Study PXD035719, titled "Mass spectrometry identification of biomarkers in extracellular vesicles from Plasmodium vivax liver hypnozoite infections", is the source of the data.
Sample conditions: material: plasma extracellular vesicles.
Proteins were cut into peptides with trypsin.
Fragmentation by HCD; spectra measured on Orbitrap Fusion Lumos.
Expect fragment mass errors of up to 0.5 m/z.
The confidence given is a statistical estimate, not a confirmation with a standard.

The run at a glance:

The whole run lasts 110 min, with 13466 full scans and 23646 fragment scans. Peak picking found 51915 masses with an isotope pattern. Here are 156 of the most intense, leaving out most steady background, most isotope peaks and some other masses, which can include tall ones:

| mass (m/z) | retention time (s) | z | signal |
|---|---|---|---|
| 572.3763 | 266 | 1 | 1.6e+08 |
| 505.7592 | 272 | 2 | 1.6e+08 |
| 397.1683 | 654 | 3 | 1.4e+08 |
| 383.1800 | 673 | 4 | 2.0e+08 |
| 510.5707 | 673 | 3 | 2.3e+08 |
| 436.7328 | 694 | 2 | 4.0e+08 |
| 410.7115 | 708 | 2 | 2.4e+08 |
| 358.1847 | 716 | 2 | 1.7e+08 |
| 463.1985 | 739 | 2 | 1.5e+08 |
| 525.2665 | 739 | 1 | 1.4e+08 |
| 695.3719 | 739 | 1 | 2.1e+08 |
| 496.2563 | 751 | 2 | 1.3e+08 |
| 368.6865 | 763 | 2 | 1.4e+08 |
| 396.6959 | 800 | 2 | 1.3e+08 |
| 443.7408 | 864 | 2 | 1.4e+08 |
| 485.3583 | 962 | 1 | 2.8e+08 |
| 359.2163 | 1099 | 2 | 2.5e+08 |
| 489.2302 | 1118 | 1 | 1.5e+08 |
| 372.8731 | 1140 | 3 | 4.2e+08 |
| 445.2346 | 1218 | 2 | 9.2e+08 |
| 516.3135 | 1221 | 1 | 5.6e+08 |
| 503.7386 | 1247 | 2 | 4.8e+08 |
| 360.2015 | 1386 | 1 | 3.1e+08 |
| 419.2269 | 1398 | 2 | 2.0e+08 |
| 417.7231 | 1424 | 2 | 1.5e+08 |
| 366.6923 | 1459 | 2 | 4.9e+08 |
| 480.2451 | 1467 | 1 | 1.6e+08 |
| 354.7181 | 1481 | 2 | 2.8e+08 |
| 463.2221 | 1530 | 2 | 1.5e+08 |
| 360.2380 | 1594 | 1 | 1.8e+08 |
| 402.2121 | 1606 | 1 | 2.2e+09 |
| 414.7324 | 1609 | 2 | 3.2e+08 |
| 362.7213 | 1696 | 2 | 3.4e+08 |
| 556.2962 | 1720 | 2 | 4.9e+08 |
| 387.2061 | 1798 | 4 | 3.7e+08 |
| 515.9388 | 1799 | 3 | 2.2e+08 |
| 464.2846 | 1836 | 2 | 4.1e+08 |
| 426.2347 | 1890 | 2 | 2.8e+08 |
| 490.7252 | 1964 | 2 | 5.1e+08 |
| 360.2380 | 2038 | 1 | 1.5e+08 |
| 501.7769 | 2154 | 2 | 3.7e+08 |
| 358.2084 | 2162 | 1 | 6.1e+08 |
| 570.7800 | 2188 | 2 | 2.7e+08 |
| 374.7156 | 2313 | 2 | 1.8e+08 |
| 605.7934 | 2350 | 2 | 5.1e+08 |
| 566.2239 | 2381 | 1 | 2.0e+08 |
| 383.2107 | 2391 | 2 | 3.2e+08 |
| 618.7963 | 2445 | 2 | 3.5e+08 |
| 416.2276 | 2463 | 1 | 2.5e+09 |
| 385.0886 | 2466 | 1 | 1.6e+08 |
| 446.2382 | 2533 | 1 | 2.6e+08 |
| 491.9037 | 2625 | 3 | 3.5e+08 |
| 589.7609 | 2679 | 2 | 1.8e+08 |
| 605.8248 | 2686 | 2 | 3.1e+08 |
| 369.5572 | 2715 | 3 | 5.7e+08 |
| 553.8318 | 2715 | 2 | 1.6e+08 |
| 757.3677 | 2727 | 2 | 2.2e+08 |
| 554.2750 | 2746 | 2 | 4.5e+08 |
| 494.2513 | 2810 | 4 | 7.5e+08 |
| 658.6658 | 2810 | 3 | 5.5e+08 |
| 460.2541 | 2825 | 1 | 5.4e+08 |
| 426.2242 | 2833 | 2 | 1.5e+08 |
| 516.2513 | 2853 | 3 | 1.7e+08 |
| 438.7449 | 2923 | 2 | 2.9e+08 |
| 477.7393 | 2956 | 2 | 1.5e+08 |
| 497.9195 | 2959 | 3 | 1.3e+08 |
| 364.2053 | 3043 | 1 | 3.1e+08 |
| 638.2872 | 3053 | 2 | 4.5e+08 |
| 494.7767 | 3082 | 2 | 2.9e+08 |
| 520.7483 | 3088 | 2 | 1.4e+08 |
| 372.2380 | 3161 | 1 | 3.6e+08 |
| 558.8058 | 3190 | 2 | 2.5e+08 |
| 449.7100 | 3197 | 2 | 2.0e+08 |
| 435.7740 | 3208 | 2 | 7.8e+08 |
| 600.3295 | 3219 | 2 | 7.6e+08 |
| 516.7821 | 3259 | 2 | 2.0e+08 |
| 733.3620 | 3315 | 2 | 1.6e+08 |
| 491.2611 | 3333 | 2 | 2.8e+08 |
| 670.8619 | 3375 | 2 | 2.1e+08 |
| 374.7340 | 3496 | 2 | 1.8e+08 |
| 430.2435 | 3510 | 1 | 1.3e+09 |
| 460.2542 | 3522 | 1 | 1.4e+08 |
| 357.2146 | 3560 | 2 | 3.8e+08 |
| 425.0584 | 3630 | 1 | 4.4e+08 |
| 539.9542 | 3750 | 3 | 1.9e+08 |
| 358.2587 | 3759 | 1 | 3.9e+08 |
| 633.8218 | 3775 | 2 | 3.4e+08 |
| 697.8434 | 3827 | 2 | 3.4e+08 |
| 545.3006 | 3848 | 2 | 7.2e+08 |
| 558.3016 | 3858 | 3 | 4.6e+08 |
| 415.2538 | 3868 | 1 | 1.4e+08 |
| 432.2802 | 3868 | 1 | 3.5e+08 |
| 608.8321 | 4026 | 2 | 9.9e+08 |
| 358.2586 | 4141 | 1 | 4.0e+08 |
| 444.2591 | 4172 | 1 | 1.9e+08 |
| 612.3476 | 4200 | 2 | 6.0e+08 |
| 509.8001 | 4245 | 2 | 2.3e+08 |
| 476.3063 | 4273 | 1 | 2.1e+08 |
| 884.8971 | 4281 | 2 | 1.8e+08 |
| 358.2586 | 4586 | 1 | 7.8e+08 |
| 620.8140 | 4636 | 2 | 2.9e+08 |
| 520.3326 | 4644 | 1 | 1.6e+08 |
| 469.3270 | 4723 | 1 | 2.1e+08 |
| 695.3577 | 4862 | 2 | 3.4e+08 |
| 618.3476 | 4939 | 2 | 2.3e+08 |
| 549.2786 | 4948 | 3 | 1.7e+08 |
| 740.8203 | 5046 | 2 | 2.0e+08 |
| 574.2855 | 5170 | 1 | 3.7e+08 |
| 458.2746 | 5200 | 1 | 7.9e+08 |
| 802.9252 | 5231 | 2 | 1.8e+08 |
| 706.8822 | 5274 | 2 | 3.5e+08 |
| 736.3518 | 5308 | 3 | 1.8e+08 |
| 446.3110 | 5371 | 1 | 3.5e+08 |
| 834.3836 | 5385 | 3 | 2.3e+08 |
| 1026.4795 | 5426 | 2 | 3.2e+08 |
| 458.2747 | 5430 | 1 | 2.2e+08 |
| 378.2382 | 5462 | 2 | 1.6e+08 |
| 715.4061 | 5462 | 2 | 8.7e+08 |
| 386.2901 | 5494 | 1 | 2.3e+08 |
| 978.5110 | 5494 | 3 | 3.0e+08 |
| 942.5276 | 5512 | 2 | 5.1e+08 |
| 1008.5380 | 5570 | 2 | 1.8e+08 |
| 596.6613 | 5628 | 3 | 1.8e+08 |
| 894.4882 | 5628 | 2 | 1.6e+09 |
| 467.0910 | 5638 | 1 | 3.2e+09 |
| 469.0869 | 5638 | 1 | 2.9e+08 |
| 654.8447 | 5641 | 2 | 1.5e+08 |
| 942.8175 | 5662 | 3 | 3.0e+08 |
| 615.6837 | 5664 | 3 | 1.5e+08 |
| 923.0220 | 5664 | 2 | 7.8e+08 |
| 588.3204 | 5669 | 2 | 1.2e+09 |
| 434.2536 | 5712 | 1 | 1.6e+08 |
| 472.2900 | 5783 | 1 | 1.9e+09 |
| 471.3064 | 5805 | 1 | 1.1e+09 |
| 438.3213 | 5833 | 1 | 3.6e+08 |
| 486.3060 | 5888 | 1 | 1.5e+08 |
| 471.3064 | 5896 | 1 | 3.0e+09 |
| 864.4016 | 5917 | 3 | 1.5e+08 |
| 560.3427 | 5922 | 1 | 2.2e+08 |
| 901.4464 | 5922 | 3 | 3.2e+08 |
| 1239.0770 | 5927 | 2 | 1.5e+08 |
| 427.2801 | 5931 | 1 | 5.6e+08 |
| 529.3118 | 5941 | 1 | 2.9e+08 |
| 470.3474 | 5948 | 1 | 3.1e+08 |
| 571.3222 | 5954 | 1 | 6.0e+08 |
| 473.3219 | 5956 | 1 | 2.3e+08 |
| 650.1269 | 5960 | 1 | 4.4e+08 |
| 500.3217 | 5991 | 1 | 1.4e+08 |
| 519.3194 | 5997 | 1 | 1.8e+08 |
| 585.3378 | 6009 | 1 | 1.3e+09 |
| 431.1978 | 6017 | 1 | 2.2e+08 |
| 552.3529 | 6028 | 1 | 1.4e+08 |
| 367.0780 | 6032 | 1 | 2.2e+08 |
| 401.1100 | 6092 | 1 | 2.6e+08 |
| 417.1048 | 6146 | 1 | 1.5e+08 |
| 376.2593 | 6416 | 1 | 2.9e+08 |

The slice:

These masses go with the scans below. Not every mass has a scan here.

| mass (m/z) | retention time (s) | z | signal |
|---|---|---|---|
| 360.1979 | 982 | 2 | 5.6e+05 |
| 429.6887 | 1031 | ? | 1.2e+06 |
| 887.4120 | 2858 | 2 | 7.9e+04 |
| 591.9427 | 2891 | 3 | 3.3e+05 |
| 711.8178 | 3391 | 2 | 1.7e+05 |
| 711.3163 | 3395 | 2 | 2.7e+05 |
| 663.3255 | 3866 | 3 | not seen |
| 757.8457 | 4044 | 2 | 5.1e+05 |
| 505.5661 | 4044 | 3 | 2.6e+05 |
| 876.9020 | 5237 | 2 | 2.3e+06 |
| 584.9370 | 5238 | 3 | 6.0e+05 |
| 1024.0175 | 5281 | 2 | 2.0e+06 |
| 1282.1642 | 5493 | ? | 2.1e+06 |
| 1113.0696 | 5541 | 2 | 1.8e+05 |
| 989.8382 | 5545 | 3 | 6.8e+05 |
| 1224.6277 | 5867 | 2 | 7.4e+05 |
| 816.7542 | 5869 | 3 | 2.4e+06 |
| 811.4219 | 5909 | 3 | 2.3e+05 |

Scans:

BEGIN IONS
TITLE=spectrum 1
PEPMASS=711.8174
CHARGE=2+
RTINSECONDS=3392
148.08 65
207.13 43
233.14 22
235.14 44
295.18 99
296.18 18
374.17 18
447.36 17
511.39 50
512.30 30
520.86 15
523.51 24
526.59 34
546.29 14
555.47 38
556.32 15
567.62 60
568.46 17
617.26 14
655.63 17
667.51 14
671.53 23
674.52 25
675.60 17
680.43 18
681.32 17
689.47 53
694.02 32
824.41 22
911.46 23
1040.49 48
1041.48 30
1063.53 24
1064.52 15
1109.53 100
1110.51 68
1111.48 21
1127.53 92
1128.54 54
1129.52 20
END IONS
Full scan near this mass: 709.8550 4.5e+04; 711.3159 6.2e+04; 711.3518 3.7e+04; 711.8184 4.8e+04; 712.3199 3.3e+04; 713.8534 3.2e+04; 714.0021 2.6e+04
Shortlist:
1) M[Oxidation]LIHPTDSESFE at M+1 (likely, 80%)
2) MLIHP[Oxidation]TDSESFE at M+1 (unlikely, 20%)
Localization is not certain.
Peak identities, assuming the first: 148.08 is y1, 233.14 is a2, 295.18 is y2, 374.17 is b3, 511.39 is b4, 520.86 is b9++, 824.41 is b7, 911.46 is b8 or y8, 1040.49 is b9, 1041.48 is b9 13C, 1109.53 is b10-H2O, 1110.51 is b10-H2O 13C, 1127.53 is b10, 1128.54 is b10 13C

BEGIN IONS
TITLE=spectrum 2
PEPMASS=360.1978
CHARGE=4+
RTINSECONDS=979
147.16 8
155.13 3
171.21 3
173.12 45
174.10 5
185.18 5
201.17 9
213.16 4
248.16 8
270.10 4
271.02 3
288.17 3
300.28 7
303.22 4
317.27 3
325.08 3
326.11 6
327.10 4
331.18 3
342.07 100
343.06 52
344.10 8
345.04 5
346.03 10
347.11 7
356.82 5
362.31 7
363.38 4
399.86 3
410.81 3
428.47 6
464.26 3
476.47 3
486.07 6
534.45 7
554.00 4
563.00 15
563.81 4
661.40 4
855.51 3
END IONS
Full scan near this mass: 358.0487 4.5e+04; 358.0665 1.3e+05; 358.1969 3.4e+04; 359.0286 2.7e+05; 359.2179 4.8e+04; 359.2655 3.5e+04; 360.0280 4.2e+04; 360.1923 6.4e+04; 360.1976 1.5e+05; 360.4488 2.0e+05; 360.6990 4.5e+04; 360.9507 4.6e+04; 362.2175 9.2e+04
Shortlist: no reliable match

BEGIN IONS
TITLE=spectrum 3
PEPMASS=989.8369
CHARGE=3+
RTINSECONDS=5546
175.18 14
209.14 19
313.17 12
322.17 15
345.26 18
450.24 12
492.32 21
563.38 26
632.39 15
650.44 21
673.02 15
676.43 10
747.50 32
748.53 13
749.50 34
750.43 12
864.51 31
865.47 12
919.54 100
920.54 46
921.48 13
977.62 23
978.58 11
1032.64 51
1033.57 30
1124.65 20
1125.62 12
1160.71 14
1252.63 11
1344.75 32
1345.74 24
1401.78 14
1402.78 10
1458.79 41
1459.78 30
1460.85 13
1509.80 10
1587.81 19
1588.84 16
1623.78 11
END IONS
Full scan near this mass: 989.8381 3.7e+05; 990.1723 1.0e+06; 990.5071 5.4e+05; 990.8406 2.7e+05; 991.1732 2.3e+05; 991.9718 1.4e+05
Shortlist:
1) AHLQSLVDLM[Oxidation]QQEGGPSQIGDALAFAVR (confident, 99%)
Peak identities: 175.18 is y1, 209.14 is b2, 322.17 is b3, 345.26 is y3, 450.24 is b4, 492.32 is y4, 563.38 is y5, 632.39 is b6-H2O, 650.44 is b6, 673.02 is y13++, 676.43 is y6, 747.50 is y7, 748.53 is y7 13C, 749.50 is b7, 750.43 is b7 13C, 864.51 is b8, 865.47 is b8 13C, 919.54 is y9, 920.54 is y9 13C, 977.62 is b9, 978.58 is b9 13C, 1032.64 is y10, 1033.57 is y10 13C, 1124.65 is b10, 1125.62 is b10 13C, 1160.71 is y11, 1252.63 is b11, 1344.75 is y13, 1345.74 is y13 13C, 1401.78 is y14, 1402.78 is y14 13C, 1458.79 is y15, 1459.78 is y15 13C, 1509.80 is b13, 1587.81 is y16, 1588.84 is y16 13C, 1623.78 is b15

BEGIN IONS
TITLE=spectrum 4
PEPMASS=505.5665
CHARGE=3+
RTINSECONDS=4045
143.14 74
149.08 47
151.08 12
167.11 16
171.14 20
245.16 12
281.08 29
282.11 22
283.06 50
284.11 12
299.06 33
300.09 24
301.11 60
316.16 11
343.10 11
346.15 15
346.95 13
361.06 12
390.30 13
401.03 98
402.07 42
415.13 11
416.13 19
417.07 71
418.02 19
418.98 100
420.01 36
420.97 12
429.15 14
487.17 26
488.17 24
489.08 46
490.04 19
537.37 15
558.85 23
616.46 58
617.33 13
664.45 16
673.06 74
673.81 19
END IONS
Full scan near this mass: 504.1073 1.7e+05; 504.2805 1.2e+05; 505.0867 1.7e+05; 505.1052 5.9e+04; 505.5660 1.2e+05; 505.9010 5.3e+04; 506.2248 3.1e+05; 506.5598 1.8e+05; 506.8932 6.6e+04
Shortlist:
1) GLIDEANQDFTNR and a sodium ion in place of a proton (+21.982 Da), position not fixed by the fragments (probable, 90%)
Peak identities: 143.14 is a2, 171.14 is b2, 390.30 is y3, 537.37 is y4, 558.85 is y9++, 616.46 is y10++, 673.06 is y11++

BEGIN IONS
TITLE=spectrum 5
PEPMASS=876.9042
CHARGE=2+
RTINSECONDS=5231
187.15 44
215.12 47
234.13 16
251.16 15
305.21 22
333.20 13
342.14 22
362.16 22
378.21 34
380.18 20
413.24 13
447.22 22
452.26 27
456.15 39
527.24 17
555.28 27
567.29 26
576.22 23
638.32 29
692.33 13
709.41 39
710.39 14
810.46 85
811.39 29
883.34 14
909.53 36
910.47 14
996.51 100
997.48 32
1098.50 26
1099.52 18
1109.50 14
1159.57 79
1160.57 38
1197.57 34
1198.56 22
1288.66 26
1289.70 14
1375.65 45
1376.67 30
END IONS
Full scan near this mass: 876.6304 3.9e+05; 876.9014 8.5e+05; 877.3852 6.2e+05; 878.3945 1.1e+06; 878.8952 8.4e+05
Shortlist:
1) DVYSEYSVTAADFASK (confident, 99%)
Peak identities: 187.15 is a2, 215.12 is b2, 234.13 is y2, 305.21 is y3, 378.21 is b3, 447.22 is b4-H2O, 452.26 is y4, 567.29 is y5, 576.22 is b5-H2O, 638.32 is y6, 692.33 is y7-NH3, 709.41 is y7, 710.39 is y7 13C, 810.46 is y8, 811.39 is y8 13C, 909.53 is y9, 910.47 is y9 13C, 996.51 is y10, 997.48 is y10 13C, 1159.57 is y11, 1160.57 is y11 13C, 1288.66 is y12, 1289.70 is y12 13C, 1375.65 is y13, 1376.67 is y13 13C

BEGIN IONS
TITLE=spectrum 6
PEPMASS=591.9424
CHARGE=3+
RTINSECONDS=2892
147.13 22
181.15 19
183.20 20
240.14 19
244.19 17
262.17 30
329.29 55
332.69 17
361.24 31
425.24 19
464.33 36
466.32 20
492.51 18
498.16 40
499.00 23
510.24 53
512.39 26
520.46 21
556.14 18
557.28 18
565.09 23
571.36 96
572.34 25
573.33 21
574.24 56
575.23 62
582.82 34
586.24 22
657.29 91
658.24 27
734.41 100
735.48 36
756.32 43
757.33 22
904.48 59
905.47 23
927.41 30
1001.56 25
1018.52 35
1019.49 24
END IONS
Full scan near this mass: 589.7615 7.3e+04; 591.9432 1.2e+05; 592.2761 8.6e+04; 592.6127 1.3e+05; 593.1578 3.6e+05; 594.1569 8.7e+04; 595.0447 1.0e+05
Shortlist:
1) HEQDM[Oxidation]VNGIM[Dioxidation]PIVDK (probable, 90%)
Peak identities: 147.13 is y1, 181.15 is y3++, 244.19 is y2-H2O, 262.17 is y2, 329.29 is b5++, 361.24 is y3, 464.33 is b8++, 510.24 is b4, 571.36 is y5, 572.34 is y5 13C, 586.24 is precursor-H2O+++, 657.29 is b5, 658.24 is b5 13C, 734.41 is y6, 735.48 is y6 13C, 756.32 is b6, 757.33 is b6 13C, 904.48 is y8, 905.47 is y8 13C, 927.41 is b8, 1001.56 is y9-NH3, 1018.52 is y9, 1019.49 is y9 13C

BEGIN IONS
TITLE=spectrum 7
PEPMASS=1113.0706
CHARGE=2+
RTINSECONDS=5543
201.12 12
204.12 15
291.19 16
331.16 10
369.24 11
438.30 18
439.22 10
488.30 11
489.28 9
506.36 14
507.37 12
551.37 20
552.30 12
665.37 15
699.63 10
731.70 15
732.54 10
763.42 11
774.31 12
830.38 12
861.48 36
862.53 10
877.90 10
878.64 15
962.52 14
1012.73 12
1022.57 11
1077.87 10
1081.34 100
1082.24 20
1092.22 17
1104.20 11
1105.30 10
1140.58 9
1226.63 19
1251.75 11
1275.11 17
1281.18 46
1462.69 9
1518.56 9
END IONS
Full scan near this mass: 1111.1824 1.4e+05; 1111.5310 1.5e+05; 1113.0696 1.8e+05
Shortlist:
1) ILEDM[Oxidation]RPVDNFDLVLFGSK at M+1 (likely, 75%)
2) ILEDM[Oxidation]RPVDN[Deamidated]FDLVLFGSK (unlikely, 10%)
Deamidation and a 13C precursor both add about 1 Da.
Peak identities, assuming the first: 291.19 is y3, 438.30 is y4, 551.37 is y5, 763.42 is y7, 774.31 is b6, 861.48 is y8-NH3, 862.53 is y8-NH3 13C, 878.64 is y8

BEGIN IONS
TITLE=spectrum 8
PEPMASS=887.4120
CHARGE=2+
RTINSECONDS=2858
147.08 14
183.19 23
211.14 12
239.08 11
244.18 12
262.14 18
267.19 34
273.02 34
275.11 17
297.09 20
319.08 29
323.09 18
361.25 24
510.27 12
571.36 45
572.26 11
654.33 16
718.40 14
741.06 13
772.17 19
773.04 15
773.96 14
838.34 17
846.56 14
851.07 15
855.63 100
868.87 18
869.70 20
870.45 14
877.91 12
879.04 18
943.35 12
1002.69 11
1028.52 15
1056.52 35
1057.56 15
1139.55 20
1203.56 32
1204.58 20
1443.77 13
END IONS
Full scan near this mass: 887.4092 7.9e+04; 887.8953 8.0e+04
Same neutral mass as scan 6, at another charge. A modification may sit on another residue here, which would move the fragments between the two sites. Recurring here: that scan's b4, y1, y2, y3 and y5.
Shortlist:
1) HEQDM[Dioxidation]VNGIM[Oxidation]PIVDK (probable, 90%)
Peak identities: 147.08 is y1, 239.08 is a2, 244.18 is y2-H2O, 262.14 is y2, 267.19 is b2, 361.25 is y3, 510.27 is b4, 571.36 is y5, 572.26 is y5 13C, 718.40 is y6, 943.35 is b8, 1002.69 is y9, 1028.52 is a9, 1056.52 is b9, 1057.56 is b9 13C, 1203.56 is b10, 1204.58 is b10 13C

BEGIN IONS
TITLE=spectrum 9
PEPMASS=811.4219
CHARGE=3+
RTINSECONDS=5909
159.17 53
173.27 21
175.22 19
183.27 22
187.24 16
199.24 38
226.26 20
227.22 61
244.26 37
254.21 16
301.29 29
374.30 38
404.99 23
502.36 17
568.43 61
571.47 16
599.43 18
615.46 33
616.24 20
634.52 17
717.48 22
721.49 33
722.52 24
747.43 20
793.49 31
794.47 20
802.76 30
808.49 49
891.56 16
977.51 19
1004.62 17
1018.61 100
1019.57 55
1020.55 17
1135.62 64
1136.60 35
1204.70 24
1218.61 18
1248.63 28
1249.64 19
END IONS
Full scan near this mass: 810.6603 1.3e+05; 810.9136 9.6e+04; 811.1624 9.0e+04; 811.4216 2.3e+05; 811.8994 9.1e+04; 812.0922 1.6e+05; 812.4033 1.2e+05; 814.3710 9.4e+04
Shortlist:
1) TIDQILSSELQWPLPEMYLR (probable, 90%)
Peak identities: 159.17 is imm(W), 175.22 is y1, 187.24 is a2, 226.26 is y3++, 404.99 is y6++, 571.47 is b5, 747.43 is b13-H2O++, 808.49 is y6, 1018.61 is y8, 1019.57 is y8 13C, 1204.70 is y9

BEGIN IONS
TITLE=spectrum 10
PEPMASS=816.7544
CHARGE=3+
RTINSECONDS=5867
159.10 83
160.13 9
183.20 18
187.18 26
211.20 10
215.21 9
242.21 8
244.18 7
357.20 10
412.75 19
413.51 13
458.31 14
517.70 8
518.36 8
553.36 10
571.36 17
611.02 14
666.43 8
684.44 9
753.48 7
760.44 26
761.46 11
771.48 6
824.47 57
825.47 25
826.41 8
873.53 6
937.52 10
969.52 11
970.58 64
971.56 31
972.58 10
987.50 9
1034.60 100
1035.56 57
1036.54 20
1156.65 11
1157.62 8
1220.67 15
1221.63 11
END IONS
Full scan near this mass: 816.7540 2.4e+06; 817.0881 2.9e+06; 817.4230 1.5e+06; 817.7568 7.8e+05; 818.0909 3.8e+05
Compared with scan 9, the neutral mass is about 16.00 Da heavier. Shared peaks include scan 9's b5. Shifted by that mass, divided by the ion's charge: scan 9's y6 to 824.47, y6++ to 412.75, y8 to 1034.60, y9 to 1220.67.
Shortlist:
1) TIDQILSSELQWPLPEM[Oxidation]YLR (confident, 99%)
Peak identities: 159.10 is imm(W), 187.18 is a2, 215.21 is b2, 412.75 is y6++, 458.31 is b4, 517.70 is y8++, 553.36 is b5-H2O, 571.36 is b5, 611.02 is y9++, 684.44 is b6, 753.48 is b7-H2O, 771.48 is b7, 824.47 is y6, 825.47 is y6 13C, 937.52 is y7, 969.52 is b9-H2O, 970.58 is b9-NH3, 971.56 is b9-NH3 13C, 987.50 is b9, 1034.60 is y8, 1035.56 is y8 13C, 1220.67 is y9, 1221.63 is y9 13C

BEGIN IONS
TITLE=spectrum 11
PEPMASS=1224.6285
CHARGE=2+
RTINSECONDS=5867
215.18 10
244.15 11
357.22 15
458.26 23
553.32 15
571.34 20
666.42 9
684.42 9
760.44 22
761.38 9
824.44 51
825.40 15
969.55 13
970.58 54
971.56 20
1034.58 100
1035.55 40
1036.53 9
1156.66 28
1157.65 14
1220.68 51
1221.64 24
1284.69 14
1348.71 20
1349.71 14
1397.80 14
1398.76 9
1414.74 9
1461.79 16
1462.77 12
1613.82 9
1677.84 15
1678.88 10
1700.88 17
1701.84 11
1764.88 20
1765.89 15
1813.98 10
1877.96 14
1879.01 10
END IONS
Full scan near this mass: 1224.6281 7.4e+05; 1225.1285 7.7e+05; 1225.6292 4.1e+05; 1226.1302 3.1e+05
Same neutral mass as scan 10, in a different charge state and at about the same time. Recurring here: that scan's b2, b4, b5, b6, y6, y8 and y9.
Shortlist:
1) TIDQILSSELQWPLPEM[Oxidation]YLR (confident, 99%)
Peak identities: 215.18 is b2, 458.26 is b4, 553.32 is b5-H2O, 571.34 is b5, 666.42 is b6-H2O, 684.42 is b6, 824.44 is y6, 825.40 is y6 13C, 969.55 is b9-H2O, 970.58 is b9-NH3, 971.56 is b9-NH3 13C, 1034.58 is y8, 1035.55 is y8 13C, 1220.68 is y9, 1221.64 is y9 13C, 1348.71 is y10, 1349.71 is y10 13C, 1397.80 is b12-NH3, 1398.76 is b12-NH3 13C, 1414.74 is b12, 1461.79 is y11, 1462.77 is y11 13C, 1677.84 is y13, 1678.88 is y13 13C, 1764.88 is y14, 1765.89 is y14 13C, 1877.96 is y15, 1879.01 is y15 13C

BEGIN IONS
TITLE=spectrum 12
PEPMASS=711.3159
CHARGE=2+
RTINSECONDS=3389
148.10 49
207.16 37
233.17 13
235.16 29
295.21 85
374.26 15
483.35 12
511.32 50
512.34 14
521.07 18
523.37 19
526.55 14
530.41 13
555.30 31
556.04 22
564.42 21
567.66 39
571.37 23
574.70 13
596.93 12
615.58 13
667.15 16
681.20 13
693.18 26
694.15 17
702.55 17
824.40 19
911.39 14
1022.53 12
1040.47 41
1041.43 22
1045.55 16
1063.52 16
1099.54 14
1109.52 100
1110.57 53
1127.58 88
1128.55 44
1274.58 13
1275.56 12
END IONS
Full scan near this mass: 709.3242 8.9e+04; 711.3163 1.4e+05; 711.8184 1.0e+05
Shortlist:
1) M[Oxidation]LIHPTDSESFE (confident, 99%)
Peak identities: 148.10 is y1, 233.17 is a2, 295.21 is y2, 374.26 is b3, 483.35 is a4, 511.32 is b4 or y4, 521.07 is b9++, 564.42 is b10++, 702.55 is precursor-H2O++, 824.40 is b7, 911.39 is y8, 1022.53 is b9-H2O, 1040.47 is b9, 1041.43 is b9 13C, 1099.54 is a10, 1109.52 is b10-H2O, 1110.57 is b10-H2O 13C, 1127.58 is b10, 1128.55 is b10 13C, 1274.58 is b11 or y11

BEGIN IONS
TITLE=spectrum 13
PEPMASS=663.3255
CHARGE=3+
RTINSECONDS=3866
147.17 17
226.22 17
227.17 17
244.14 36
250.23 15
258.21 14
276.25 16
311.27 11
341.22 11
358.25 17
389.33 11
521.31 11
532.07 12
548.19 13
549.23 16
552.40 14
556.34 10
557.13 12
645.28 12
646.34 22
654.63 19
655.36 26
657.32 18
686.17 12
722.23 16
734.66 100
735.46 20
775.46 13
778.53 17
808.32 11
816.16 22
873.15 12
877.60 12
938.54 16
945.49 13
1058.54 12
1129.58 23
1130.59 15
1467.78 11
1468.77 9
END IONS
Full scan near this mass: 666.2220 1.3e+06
Shortlist:
1) LEM[Dioxidation]DLKDLEAHIDTANK (unlikely, 35%)
Peak identities: 147.17 is y1, 244.14 is y2-NH3, 521.31 is b4, 548.19 is y5, 556.34 is y10++, 655.36 is b11-H2O++, 657.32 is precursor-H2O+++, 734.66 is y13++, 778.53 is b13++, 877.60 is b7, 1467.78 is y13, 1468.77 is y13 13C

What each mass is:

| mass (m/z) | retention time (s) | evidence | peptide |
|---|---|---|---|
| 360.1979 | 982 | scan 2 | unlabelled |
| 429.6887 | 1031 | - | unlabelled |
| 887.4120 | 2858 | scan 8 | HEQDM[Dioxidation]VNGIM[Oxidation]PIVDK |
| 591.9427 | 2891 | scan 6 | HEQDM[Oxidation]VNGIM[Dioxidation]PIVDK |
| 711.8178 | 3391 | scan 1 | M[Oxidation]LIHPTDSESFE at M+1 (site uncertain) |
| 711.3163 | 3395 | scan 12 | M[Oxidation]LIHPTDSESFE |
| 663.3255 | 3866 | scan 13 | LEM[Dioxidation]DLKDLEAHIDTANK (only a guess) |
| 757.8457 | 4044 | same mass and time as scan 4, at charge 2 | GLIDEANQDFTNR, carrying a sodium ion in place of a proton (+21.982 Da) at an undetermined site |
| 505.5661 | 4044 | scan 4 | GLIDEANQDFTNR with a sodium ion in place of a proton (+21.982 Da) (unlocalised) |
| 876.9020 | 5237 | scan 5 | DVYSEYSVTAADFASK |
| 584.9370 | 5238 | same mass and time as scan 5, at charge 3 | DVYSEYSVTAADFASK |
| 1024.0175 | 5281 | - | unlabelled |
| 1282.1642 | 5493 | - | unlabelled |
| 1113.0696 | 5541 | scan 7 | ILEDM[Oxidation]RPVDNFDLVLFGSK at M+1 (uncertain) |
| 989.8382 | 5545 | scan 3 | AHLQSLVDLM[Oxidation]QQEGGPSQIGDALAFAVR |
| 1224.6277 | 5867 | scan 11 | TIDQILSSELQWPLPEM[Oxidation]YLR |
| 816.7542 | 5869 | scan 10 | TIDQILSSELQWPLPEM[Oxidation]YLR |
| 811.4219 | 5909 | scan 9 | TIDQILSSELQWPLPEMYLR |